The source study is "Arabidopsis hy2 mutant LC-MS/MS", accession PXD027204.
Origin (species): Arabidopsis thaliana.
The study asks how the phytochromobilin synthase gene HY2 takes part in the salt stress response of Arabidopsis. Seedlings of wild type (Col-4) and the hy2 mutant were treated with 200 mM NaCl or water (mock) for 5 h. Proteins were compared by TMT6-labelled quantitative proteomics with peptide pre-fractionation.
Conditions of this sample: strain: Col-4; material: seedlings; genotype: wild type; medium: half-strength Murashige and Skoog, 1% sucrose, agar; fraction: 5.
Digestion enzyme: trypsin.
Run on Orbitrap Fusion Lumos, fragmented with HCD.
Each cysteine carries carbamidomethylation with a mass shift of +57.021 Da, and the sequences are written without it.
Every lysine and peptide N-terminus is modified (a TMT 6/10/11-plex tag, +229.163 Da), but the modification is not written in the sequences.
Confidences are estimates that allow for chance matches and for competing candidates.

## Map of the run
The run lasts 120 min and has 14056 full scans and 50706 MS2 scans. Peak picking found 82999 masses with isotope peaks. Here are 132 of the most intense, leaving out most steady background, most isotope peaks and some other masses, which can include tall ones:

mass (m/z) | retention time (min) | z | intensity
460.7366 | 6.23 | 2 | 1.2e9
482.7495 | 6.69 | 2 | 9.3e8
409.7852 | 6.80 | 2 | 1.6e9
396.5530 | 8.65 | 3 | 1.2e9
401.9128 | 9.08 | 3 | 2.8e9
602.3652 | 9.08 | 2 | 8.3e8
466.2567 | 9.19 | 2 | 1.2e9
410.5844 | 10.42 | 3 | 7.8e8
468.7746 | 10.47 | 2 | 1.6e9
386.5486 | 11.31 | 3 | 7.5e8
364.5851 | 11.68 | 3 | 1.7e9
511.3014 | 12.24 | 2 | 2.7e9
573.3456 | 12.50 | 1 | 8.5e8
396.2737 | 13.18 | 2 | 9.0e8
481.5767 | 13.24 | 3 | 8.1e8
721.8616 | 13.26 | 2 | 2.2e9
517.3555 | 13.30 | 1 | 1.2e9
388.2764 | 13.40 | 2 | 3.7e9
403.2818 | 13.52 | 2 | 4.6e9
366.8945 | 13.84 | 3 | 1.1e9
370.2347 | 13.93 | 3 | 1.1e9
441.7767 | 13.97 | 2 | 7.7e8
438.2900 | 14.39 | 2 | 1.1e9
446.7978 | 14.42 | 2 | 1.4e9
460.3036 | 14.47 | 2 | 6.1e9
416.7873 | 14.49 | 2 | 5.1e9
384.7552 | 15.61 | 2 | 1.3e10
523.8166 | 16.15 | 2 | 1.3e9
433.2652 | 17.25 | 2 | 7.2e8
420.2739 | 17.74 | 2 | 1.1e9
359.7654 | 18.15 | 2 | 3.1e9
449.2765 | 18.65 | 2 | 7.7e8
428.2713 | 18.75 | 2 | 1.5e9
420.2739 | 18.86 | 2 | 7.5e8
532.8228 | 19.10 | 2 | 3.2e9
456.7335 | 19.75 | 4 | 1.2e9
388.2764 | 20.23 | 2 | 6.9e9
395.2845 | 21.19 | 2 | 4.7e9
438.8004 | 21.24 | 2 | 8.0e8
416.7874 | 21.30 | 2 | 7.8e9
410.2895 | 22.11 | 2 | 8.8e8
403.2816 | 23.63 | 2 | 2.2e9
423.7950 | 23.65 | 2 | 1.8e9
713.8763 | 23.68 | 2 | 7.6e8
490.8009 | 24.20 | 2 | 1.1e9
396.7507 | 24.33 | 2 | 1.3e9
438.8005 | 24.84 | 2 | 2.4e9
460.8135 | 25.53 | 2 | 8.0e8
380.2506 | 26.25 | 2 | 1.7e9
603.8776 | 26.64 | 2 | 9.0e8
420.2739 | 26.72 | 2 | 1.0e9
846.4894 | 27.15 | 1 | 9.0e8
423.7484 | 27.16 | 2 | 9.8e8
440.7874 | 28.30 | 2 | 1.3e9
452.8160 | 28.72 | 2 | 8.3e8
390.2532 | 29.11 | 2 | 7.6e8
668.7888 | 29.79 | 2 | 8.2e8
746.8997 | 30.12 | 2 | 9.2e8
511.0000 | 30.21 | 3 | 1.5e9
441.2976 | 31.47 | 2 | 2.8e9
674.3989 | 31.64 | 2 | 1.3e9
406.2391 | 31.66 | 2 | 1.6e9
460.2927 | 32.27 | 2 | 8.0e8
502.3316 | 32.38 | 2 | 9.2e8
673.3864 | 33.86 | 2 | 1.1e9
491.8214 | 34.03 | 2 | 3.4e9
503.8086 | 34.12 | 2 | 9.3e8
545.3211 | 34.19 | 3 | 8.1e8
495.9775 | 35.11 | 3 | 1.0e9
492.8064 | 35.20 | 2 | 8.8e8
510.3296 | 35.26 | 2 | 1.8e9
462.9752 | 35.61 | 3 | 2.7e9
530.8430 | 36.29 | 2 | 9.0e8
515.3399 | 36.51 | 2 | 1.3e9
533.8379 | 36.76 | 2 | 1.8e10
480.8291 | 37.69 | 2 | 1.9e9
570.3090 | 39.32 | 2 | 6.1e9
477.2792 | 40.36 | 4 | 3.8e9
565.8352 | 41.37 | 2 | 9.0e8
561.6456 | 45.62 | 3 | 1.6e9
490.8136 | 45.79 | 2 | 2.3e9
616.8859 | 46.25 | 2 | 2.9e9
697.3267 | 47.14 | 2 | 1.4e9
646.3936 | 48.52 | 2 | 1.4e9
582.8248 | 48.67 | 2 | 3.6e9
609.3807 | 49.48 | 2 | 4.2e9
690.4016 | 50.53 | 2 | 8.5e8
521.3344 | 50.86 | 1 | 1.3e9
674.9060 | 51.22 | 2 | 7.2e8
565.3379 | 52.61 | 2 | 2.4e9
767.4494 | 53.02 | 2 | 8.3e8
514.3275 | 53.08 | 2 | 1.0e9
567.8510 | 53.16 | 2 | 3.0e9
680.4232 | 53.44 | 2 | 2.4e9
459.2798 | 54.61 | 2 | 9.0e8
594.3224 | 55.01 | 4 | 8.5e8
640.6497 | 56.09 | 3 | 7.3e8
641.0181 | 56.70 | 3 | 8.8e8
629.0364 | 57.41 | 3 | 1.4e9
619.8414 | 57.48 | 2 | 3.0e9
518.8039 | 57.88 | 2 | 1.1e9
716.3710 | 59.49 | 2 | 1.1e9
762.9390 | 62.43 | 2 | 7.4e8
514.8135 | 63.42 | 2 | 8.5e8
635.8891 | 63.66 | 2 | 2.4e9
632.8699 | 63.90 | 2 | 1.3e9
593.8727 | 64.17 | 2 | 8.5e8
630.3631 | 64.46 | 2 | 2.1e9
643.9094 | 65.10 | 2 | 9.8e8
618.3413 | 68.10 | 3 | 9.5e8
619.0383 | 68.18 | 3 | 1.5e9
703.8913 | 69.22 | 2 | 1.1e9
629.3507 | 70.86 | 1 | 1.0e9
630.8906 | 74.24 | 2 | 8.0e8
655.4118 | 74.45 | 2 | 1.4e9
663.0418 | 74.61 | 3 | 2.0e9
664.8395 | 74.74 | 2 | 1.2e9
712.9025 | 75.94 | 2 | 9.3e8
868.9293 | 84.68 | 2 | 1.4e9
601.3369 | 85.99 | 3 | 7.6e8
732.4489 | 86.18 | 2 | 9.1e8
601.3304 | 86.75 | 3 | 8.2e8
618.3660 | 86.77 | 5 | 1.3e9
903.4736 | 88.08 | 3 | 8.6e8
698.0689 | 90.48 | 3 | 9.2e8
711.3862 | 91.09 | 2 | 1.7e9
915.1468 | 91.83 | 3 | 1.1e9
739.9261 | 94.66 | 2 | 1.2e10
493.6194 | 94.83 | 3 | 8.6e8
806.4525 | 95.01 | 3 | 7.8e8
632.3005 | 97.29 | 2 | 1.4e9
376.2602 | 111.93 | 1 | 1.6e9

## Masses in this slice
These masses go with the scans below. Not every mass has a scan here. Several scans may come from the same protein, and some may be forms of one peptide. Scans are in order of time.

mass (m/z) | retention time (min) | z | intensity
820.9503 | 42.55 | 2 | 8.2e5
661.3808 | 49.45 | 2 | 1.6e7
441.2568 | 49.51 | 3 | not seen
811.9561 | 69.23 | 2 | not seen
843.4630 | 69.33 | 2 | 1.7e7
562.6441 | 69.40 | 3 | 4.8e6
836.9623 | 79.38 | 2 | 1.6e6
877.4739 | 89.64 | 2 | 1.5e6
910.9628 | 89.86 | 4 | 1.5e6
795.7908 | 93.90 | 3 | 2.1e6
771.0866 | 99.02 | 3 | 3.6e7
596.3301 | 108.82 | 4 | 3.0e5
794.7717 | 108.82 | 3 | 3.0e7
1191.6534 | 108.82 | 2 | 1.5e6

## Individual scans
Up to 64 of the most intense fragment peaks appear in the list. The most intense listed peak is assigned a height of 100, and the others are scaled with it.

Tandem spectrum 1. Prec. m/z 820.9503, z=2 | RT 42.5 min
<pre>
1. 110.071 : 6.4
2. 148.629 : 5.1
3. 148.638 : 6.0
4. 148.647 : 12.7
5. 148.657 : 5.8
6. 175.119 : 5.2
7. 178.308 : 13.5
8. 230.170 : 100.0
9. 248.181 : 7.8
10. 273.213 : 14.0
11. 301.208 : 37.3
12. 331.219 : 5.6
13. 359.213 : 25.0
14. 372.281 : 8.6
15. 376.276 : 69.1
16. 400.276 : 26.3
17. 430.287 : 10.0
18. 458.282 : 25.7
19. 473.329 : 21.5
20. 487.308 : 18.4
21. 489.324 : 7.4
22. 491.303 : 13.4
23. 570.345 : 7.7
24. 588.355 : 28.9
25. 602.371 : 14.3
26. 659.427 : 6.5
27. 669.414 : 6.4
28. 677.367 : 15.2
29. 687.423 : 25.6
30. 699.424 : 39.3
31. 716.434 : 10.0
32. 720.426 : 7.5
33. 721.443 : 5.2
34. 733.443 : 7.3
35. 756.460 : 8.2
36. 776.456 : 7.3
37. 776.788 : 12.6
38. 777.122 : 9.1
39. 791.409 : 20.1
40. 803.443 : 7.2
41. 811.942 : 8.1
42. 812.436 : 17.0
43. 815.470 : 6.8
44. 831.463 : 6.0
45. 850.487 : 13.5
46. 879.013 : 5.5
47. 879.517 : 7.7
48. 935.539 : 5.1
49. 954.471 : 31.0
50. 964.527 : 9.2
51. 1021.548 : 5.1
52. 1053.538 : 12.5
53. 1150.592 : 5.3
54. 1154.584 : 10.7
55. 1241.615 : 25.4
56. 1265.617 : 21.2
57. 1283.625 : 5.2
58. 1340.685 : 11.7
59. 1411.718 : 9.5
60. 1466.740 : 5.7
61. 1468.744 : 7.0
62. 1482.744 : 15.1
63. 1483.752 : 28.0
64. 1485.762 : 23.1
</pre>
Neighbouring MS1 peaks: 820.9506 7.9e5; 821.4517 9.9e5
Candidates, best first:
1) AVSTVYNGEDK	near certain
Protein: Rhodanese-like domain-containing protein 4, chloroplastic (STR4, Q9M158)
Annotation: cleaved tag at 230.17, a1 at 273.21, b1 at 301.21, a2 at 372.28, y1 at 376.28, b2 at 400.28, b3 at 487.31, y2 at 491.30, b4-H2O at 570.35, b4 at 588.36, a5 at 659.43, b5-H2O at 669.41, y4 at 677.37, b5 at 687.42, y5 at 791.41, precursor-H2O^2+ at 811.94, precursor-NH3^2+ at 812.44, b6 at 850.49, y6 at 954.47, b7 at 964.53, b8 at 1021.55, y7 at 1053.54, b9 at 1150.59, y8 at 1154.58, y9 at 1241.62, b10 at 1265.62, y10 at 1340.69

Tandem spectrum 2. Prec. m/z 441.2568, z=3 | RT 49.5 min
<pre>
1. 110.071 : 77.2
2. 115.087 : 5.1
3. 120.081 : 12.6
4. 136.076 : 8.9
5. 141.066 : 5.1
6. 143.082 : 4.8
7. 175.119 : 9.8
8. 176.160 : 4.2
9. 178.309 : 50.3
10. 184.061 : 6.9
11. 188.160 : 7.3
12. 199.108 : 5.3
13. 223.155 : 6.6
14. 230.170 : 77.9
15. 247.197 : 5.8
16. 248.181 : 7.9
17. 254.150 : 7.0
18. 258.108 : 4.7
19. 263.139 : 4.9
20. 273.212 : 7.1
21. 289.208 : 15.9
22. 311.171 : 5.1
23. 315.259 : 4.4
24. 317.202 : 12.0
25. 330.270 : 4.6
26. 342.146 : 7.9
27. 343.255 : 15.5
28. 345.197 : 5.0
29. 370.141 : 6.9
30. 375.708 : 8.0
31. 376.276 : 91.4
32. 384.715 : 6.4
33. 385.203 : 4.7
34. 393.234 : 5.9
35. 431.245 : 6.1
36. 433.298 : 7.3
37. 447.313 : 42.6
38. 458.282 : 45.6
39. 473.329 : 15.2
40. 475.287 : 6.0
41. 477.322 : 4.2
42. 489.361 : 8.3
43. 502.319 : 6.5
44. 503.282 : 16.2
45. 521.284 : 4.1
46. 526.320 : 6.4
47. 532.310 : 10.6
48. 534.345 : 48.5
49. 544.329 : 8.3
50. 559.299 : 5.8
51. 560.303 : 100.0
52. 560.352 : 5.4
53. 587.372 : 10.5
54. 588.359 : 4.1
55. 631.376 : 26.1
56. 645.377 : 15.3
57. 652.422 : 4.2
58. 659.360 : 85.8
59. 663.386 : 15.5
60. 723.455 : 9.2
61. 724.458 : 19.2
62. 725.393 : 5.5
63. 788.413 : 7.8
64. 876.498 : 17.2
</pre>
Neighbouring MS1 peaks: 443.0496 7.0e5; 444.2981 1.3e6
Candidates, best first:
1) SWGVESAK	near certain
Protein: Rhodanese-like domain-containing protein 4, chloroplastic (STR4, Q9M158)
Annotation: cleaved tag at 230.17, a1 at 289.21, b1 at 317.20, y1 at 376.28, y2 at 447.31, a2 at 475.29, b2 at 503.28, a3 at 532.31, y3 at 534.35, b3 at 560.30, y4-H2O at 645.38, y4 at 663.39, b5 at 788.41

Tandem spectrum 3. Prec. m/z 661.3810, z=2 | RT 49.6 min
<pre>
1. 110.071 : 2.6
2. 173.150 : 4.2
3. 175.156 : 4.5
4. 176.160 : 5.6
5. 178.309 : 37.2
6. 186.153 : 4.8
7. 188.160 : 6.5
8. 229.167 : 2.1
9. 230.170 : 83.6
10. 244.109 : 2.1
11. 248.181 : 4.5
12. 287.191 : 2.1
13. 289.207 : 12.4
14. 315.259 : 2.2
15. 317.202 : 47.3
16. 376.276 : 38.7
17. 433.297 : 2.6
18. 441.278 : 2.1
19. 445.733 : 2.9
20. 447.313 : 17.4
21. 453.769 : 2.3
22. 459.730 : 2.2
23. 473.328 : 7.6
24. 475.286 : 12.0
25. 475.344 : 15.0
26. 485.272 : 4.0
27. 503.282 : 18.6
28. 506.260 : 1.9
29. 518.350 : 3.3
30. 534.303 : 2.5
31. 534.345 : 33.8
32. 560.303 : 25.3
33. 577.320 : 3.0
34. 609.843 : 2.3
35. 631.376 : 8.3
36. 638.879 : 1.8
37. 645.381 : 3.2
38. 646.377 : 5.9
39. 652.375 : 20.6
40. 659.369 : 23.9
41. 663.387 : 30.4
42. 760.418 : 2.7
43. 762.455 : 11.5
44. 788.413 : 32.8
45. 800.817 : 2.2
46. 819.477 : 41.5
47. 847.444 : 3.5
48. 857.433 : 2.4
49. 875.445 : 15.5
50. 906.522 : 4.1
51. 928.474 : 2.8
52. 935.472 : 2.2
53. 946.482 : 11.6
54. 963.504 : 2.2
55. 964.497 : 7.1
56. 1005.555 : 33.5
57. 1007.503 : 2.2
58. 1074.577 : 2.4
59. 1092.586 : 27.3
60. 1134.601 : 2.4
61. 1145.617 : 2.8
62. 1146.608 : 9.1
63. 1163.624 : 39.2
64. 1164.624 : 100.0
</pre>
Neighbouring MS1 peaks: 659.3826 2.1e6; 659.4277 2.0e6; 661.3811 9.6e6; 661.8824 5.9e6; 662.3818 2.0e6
The same neutral mass as scan 2, at another charge and at about the same time. Shared peaks include scan 2's b1, b2, b3, b5, y1, y2, y3 and y4.
Candidates, best first:
1) SWGVESAK	near certain
Protein: Rhodanese-like domain-containing protein 4, chloroplastic (STR4, Q9M158)
Annotation: cleaved tag at 230.17, internal WG at 244.11, a1 at 289.21, b1 at 317.20, y1 at 376.28, y2 at 447.31, a2 at 475.29, b2-H2O at 485.27, b2 at 503.28, y3 at 534.35, b3 at 560.30, a4 at 631.38, y4-H2O at 645.38, precursor-H2O^2+ at 652.38, b4 at 659.37, y4 at 663.39, a5 at 760.42, y5 at 762.46, b5 at 788.41, y6 at 819.48, b6-H2O at 857.43, b6 at 875.45, b7-H2O at 928.47, b7 at 946.48, y7 at 1005.56

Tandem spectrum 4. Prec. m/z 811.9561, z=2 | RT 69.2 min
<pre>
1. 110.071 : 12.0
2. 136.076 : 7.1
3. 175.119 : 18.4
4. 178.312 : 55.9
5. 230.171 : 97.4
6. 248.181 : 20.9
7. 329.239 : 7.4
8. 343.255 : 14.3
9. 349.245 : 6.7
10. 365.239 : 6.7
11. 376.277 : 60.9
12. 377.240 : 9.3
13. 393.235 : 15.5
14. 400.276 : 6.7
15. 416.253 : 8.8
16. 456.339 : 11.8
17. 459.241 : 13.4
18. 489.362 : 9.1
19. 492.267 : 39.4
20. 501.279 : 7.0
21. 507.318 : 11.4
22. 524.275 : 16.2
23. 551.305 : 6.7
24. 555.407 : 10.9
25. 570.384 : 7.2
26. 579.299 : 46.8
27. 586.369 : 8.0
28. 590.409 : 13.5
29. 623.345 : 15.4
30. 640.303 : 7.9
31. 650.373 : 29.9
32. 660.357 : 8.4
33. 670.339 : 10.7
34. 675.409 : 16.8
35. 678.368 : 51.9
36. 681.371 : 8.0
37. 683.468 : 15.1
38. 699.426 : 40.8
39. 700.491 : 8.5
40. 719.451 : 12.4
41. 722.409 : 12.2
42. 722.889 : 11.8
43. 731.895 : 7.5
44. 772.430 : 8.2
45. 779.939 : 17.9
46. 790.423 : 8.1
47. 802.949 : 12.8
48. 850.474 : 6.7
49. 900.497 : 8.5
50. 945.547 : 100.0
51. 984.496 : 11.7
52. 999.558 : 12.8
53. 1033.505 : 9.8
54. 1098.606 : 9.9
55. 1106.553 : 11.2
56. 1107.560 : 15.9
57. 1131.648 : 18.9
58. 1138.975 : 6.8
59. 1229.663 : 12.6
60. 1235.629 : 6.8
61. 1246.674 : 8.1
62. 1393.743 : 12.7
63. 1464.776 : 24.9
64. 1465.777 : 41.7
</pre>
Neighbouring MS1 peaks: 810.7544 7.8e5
Candidates, best first:
1) FDSVPEETLK	near certain
Protein: Uncharacterized protein At5g13310 (T31B5_130, Q9LYU5)
Annotation: cleaved tag at 230.17, a1 at 349.25, y1 at 376.28, b1 at 377.24, y2 at 489.36, b2 at 492.27, a3 at 551.31, b3 at 579.30, y3 at 590.41, a4 at 650.37, b4-H2O at 660.36, b4 at 678.37, y4 at 719.45, precursor-H2O^2+ at 802.95, y6 at 945.55, b7 at 1033.51, y8 at 1131.65, y9 at 1246.67

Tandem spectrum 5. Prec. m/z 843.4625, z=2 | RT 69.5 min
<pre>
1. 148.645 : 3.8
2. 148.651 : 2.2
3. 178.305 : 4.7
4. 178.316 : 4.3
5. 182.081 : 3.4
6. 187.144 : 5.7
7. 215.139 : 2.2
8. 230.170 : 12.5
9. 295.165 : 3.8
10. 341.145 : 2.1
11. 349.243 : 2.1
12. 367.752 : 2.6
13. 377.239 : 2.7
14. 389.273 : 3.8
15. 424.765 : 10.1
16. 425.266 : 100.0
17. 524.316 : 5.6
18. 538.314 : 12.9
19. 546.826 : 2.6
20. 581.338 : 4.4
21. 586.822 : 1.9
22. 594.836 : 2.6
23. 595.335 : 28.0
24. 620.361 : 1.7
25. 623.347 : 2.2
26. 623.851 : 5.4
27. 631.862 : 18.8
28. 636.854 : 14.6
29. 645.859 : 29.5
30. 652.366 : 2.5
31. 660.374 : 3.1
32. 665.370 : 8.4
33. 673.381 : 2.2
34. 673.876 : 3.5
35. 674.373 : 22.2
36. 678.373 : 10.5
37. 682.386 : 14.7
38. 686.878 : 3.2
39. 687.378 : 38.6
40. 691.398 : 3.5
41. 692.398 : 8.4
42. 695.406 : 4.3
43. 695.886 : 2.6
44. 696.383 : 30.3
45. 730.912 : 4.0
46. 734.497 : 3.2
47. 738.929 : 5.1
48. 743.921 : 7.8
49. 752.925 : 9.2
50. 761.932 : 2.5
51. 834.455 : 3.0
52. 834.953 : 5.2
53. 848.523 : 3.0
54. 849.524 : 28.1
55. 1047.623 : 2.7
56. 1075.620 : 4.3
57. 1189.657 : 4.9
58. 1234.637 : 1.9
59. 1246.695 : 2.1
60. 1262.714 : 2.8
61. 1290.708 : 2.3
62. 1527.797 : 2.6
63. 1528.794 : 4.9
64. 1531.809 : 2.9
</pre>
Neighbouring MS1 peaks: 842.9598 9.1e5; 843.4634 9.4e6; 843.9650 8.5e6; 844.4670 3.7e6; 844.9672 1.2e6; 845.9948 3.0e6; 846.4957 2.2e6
Candidates, best first:
1) FKDPENTTLY	near certain
Protein: Rhodanese-like domain-containing protein 4, chloroplastic (STR4, Q9M158)
Annotation: y1 at 182.08, internal TL-CO at 187.14, internal TL at 215.14, cleaved tag at 230.17, y2 at 295.17, internal PEN at 341.15, a1 at 349.24, b1 at 377.24, b5^2+ at 538.31, b6-NH3^2+ at 586.82, b6^2+ at 595.34, b7-H2O^2+ at 636.85, b7^2+ at 645.86, b8-H2O^2+ at 687.38, b8^2+ at 696.38, b2 at 734.50, b9-H2O^2+ at 743.92, b9^2+ at 752.93, precursor-H2O^2+ at 834.46, precursor-NH3^2+ at 834.95, b3 at 849.52, a5 at 1047.62, b5 at 1075.62, b6 at 1189.66, a7 at 1262.71, b7 at 1290.71

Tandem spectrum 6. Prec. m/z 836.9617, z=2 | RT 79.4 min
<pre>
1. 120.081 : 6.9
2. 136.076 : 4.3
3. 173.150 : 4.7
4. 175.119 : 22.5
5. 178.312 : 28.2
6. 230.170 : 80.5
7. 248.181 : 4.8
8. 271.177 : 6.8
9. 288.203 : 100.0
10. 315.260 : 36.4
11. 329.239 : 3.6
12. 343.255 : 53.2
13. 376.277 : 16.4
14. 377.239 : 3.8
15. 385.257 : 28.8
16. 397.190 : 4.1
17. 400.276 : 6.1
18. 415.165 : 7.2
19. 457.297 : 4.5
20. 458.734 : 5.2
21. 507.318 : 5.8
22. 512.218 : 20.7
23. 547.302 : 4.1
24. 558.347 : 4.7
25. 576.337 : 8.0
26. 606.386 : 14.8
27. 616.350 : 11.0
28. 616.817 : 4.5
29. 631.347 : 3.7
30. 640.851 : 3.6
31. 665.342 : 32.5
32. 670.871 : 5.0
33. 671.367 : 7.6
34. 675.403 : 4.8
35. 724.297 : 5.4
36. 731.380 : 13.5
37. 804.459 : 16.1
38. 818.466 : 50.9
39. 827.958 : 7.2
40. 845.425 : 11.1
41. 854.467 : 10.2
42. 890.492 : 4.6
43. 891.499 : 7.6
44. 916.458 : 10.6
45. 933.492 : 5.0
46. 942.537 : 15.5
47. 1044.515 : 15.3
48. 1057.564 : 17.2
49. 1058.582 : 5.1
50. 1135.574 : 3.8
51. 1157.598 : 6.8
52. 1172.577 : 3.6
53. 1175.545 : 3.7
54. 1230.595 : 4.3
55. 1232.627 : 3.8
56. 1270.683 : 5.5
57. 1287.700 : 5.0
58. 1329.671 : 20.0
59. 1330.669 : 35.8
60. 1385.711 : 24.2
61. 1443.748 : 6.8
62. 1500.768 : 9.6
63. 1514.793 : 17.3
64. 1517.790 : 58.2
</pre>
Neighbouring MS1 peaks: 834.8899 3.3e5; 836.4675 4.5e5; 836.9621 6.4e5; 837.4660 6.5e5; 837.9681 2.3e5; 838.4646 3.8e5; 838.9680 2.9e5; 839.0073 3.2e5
Candidates, best first:
1) LGTDDNAQLLDIR	near certain
Protein: Rhodanese-like domain-containing protein 4, chloroplastic (STR4, Q9M158)
Annotation: y1 at 175.12, cleaved tag at 230.17, y2-NH3 at 271.18, y2 at 288.20, a1 at 315.26, b1 at 343.26, b2 at 400.28, b4 at 616.35, b5 at 731.38, precursor-H2O^2+ at 827.96, b6 at 845.43, b7 at 916.46, y8 at 942.54, b8 at 1044.52, y9 at 1057.56, b9 at 1157.60, b10 at 1270.68, y12 at 1330.67, b11 at 1385.71
Probably co-isolated: FAQVTNPAIDPLR, 2+, precursor 835.98. Ions: y3 at 385.26, b3 at 576.34, b4 at 675.40, b6 at 890.49, b8 at 1058.58

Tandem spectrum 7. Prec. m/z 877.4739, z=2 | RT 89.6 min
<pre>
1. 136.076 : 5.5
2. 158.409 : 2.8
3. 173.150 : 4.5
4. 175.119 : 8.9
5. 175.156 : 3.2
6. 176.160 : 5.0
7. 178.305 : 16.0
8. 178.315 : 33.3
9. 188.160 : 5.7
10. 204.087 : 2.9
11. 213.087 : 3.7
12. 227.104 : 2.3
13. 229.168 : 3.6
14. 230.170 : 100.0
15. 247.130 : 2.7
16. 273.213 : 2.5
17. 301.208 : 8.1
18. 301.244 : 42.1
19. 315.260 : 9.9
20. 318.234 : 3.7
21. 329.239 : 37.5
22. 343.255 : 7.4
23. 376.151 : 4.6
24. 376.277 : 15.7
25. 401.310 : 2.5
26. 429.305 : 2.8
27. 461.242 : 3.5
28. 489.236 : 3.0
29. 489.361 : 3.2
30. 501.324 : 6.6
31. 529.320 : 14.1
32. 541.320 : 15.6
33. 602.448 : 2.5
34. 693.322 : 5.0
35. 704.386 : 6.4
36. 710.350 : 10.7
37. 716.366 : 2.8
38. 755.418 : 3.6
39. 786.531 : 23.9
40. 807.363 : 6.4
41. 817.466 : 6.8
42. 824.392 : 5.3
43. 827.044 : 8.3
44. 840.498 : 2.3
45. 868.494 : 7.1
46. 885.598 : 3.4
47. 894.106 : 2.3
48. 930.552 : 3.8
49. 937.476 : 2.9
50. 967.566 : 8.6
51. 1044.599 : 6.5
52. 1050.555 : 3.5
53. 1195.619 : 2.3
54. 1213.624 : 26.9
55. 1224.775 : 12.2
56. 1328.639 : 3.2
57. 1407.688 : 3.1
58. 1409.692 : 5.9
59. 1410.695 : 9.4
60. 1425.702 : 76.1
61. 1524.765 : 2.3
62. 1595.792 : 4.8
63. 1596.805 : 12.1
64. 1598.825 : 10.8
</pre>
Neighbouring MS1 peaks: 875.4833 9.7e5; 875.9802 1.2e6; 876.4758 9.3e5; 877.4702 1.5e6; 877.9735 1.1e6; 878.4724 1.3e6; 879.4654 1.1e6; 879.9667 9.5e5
Candidates, best first:
1) VPDYLLNPSSYTR	near certain
Protein: Uncharacterized protein At5g13310 (T31B5_130, Q9LYU5)
Annotation: imm Y at 136.08, y1 at 175.12, internal PD at 213.09, cleaved tag at 230.17, a1 at 301.24, b1 at 329.24, internal PDY at 376.15, internal PDYL at 489.24, b3 at 541.32, y6-NH3 at 693.32, b4 at 704.39, y6 at 710.35, internal PDYLLN at 716.37, y7-NH3 at 807.36, b5 at 817.47, y7 at 824.39, b6 at 930.55, y8 at 937.48, b7 at 1044.60, y9 at 1050.56, y10-H2O at 1195.62, y10 at 1213.62, y11 at 1328.64, y12-H2O at 1407.69, y12 at 1425.70

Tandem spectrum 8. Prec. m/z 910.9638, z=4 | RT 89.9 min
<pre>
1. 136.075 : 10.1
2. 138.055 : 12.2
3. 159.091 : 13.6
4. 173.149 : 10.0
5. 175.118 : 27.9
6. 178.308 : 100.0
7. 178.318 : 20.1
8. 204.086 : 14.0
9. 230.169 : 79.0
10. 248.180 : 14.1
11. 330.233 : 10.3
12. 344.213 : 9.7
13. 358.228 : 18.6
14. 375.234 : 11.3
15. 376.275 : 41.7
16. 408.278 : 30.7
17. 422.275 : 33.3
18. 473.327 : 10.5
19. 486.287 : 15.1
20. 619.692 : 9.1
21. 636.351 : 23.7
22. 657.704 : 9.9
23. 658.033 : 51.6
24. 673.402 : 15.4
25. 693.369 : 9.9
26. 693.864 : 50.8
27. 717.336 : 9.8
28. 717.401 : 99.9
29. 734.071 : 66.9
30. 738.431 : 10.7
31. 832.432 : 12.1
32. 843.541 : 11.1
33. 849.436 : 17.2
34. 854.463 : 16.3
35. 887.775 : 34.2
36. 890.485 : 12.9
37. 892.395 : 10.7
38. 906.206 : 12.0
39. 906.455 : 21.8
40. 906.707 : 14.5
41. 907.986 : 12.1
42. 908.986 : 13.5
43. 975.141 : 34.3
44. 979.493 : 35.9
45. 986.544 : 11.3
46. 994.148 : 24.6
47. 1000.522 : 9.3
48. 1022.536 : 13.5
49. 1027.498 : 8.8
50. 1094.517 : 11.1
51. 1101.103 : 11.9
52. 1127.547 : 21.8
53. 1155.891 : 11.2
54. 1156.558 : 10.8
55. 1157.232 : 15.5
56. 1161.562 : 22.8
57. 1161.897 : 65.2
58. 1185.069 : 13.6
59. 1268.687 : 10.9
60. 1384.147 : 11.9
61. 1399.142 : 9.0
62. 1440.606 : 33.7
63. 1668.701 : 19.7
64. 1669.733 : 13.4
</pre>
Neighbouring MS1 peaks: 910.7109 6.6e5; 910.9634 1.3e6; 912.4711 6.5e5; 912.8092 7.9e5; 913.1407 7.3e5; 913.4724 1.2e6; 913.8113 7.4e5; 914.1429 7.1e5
Candidates, best first:
1) QQKPSEDDLKDIDCGEDFDGVWSIR selected as M+1	near certain
Protein: Uncharacterized protein At5g13310 (T31B5_130, Q9LYU5)
Annotation: imm W at 159.09, y1 at 175.12, cleaved tag at 230.17, a1 at 330.23, b1 at 358.23, y3 at 375.23, b3^2+ at 422.28, b2 at 486.29, b10^3+ at 619.69, b7^2+ at 636.35, b11^3+ at 658.03, b8^2+ at 693.86, y6 at 717.40, b13^3+ at 734.07, y7 at 832.43, b3 at 843.54, b16^3+ at 849.44, b17^3+ at 887.78, precursor-H2O^4+ at 906.21, precursor-NH3^4+ at 906.46, precursor-NH3^4+ M+1 at 906.71, b19^3+ at 975.14, y8 at 979.49, b11^2+ at 986.54, b20^3+ at 994.15, y9 at 1094.52, y17^2+ at 1127.55, b24^3+ at 1155.89, y18^2+ at 1185.07, y22^2+ at 1399.14, y12 at 1440.61

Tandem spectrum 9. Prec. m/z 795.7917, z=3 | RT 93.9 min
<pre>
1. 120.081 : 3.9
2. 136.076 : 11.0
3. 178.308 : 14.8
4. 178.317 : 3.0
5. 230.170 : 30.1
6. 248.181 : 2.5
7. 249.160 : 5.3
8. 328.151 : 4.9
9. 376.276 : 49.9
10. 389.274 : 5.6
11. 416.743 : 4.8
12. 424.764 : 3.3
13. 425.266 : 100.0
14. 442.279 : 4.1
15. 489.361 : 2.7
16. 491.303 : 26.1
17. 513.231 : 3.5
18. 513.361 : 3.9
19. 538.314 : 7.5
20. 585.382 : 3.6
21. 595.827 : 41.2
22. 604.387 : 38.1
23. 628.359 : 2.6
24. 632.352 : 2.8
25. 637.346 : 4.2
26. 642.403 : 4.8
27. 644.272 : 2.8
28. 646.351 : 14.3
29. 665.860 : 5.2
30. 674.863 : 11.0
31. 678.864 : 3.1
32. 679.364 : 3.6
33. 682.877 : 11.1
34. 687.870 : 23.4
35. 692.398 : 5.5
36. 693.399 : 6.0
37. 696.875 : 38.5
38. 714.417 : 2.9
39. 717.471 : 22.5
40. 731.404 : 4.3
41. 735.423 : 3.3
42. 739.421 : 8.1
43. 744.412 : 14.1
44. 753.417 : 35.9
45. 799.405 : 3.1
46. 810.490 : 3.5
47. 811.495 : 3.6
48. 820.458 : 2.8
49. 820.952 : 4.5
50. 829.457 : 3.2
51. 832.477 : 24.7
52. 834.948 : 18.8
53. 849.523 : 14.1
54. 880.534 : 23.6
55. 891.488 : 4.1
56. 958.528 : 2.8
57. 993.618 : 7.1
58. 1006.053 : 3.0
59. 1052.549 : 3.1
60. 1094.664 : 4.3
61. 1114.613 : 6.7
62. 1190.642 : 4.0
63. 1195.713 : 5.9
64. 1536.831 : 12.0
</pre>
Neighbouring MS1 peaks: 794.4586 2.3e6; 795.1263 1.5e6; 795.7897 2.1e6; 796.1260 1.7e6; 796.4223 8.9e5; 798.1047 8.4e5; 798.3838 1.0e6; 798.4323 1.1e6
Candidates, best first:
1) FKDPEN(+0.98)TTLYILDK	near certain
Protein: Rhodanese-like domain-containing protein 4, chloroplastic (STR4, Q9M158)
Annotation: imm F at 120.08, imm Y at 136.08, cleaved tag at 230.17, y1 at 376.28, b3^2+ at 425.27, y2 at 491.30, b5^2+ at 538.31, b6^2+ at 595.83, y3 at 604.39, b7-H2O^2+ at 637.35, b7^2+ at 646.35, b8-H2O^2+ at 687.87, b8^2+ at 696.88, y4 at 717.47, b9-H2O^2+ at 744.41, b9^2+ at 753.42, b10^2+ at 834.95, b3 at 849.52, y5 at 880.53, b11^2+ at 891.49, y6 at 993.62, y7 at 1094.66, b6 at 1190.64, y8 at 1195.71, y11 at 1536.83

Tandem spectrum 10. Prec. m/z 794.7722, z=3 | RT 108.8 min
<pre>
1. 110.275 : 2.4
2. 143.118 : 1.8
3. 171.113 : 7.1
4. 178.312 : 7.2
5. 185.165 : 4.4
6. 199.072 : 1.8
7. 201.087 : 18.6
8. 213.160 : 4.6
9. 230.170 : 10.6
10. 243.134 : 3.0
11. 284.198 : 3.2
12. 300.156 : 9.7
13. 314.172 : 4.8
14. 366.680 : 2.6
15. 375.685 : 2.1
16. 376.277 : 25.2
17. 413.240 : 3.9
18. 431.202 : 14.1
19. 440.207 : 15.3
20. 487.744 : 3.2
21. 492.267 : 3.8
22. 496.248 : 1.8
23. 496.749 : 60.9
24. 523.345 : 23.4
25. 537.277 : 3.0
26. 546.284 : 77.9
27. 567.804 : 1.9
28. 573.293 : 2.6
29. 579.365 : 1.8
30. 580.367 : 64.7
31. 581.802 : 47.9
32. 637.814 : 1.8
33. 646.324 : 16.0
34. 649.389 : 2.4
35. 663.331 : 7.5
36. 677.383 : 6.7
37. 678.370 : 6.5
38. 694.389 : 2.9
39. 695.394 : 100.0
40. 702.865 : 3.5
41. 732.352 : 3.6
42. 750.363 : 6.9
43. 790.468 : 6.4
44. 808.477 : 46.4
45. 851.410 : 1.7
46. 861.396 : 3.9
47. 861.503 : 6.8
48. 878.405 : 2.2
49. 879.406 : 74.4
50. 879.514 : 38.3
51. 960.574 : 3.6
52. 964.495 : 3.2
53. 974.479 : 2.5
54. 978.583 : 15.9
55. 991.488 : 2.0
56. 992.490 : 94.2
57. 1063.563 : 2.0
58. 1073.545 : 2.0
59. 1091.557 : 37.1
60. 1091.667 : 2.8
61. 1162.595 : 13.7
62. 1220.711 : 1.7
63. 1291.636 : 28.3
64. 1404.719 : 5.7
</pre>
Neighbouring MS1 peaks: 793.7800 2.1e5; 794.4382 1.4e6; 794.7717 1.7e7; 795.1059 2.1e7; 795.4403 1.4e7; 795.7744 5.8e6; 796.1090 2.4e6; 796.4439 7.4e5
Candidates, best first:
1) FDGNSELVAELVALN(+0.98)GFK	near certain
Protein: Rhodanese-like domain-containing protein 4, chloroplastic (STR4, Q9M158)
Annotation: internal VA-CO at 143.12, internal VA at 171.11, internal LV-CO at 185.17, internal AE at 201.09, internal LV at 213.16, cleaved tag at 230.17, internal EL at 243.13, internal LVA at 284.20, internal VAE at 300.16, internal AEL at 314.17, y1 at 376.28, internal ELVA at 413.24, b2 at 492.27, y2 at 523.35, y3 at 580.37, b4 at 663.33, y4-H2O at 677.38, y4-NH3 at 678.37, y4 at 695.39, b5-H2O at 732.35, b5 at 750.36, y5 at 808.48, a6 at 851.41, b6-H2O at 861.40, b6 at 879.41, y6 at 879.51, a7 at 964.50, b7-H2O at 974.48, y7 at 978.58, b7 at 992.49, a8 at 1063.56, b8-H2O at 1073.55, b8 at 1091.56, y8 at 1091.67, b9 at 1162.60, y9 at 1220.71, b10 at 1291.64, b11 at 1404.72

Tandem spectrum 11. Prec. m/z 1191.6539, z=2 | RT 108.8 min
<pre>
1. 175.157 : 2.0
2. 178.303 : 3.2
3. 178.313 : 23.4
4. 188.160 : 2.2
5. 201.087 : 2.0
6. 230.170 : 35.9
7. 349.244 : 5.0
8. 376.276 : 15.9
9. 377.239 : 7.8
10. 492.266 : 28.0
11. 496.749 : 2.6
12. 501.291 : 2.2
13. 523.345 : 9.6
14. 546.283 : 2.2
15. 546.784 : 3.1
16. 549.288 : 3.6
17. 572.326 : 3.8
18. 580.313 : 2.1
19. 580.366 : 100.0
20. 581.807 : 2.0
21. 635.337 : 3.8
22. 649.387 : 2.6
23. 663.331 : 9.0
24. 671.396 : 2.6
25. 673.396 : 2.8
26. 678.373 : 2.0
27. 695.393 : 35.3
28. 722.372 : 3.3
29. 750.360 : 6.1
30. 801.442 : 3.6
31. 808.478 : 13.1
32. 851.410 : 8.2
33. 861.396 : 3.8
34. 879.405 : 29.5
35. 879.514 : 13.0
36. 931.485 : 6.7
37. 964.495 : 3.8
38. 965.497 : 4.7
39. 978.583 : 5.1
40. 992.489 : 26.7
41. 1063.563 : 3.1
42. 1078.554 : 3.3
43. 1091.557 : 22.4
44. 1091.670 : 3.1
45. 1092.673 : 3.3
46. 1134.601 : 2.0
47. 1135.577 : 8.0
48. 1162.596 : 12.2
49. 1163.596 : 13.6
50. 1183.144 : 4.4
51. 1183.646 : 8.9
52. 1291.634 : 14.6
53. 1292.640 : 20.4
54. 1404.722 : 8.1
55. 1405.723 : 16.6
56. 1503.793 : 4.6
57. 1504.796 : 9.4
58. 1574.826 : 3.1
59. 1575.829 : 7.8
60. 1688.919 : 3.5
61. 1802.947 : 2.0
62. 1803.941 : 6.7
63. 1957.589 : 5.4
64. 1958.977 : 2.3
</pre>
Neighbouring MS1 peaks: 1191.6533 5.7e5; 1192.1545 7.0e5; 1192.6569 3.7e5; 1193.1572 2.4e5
Same neutral mass as scan 10, at another charge and at about the same time. Shared peaks include that scan's y1, y2, y3, y4, y5, y6, y7 and y8.
Candidates, best first:
1) FDGNSELVAELVALN(+0.98)GFK	near certain
Protein: Rhodanese-like domain-containing protein 4, chloroplastic (STR4, Q9M158)
Annotation: internal AE at 201.09, cleaved tag at 230.17, a1 at 349.24, y1 at 376.28, b1 at 377.24, b2 at 492.27, y2 at 523.35, b3 at 549.29, y3 at 580.37, a4 at 635.34, b4 at 663.33, y4-NH3 at 678.37, y4 at 695.39, a5 at 722.37, b5 at 750.36, y5 at 808.48, a6 at 851.41, b6-H2O at 861.40, b6 at 879.41, y6 at 879.51, a7 at 964.50, y7 at 978.58, b7 at 992.49, a8 at 1063.56, b8 at 1091.56, y8 at 1091.67, y8 M+1 at 1092.67, a9 at 1134.60, b9 at 1162.60, b9 M+1 at 1163.60, precursor-NH3^2+ at 1183.14, precursor-NH3^2+ M+1 at 1183.65, b10 at 1291.63, b10 M+1 at 1292.64, b11 at 1404.72, b12 at 1503.79, b13 at 1574.83, b15 at 1802.95

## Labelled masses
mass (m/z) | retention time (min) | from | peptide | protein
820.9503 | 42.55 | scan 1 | AVSTVYNGEDK | STR4
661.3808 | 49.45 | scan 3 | SWGVESAK | STR4
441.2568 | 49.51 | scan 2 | SWGVESAK | STR4
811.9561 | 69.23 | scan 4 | FDSVPEETLK | Uncharacterized protein At5g13310 (Q9LYU5)
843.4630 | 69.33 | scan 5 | FKDPENTTLY | STR4
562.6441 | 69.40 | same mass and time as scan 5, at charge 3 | FKDPENTTLY | STR4
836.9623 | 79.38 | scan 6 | LGTDDNAQLLDIR | STR4
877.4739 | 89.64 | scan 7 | VPDYLLNPSSYTR | Uncharacterized protein At5g13310 (Q9LYU5)
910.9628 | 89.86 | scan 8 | QQKPSEDDLKDIDCGEDFDGVWSIR selected as M+1 | Uncharacterized protein At5g13310 (Q9LYU5)
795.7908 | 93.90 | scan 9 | FKDPEN(+0.98)TTLYILDK | STR4
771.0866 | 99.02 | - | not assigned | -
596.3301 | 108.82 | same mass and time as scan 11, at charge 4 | FDGNSELVAELVALN(+0.98)GFK | STR4
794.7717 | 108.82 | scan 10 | FDGNSELVAELVALN(+0.98)GFK | STR4
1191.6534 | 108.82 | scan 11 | FDGNSELVAELVALN(+0.98)GFK | STR4

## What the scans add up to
- Scans 1, 2, 3, 5, 6, 9, 10 and 11: 6 peptides of Rhodanese-like domain-containing protein 4, chloroplastic (STR4, Q9M158). These scans cover residues 129-136, 142-154, 174-184 and 195-226 of its 466 residues.
- Scans 4, 7 and 8: 3 peptides of Uncharacterized protein At5g13310 (T31B5_130, Q9LYU5). These scans cover residues 83-107, 213-222 and 247-259 of its 370 residues.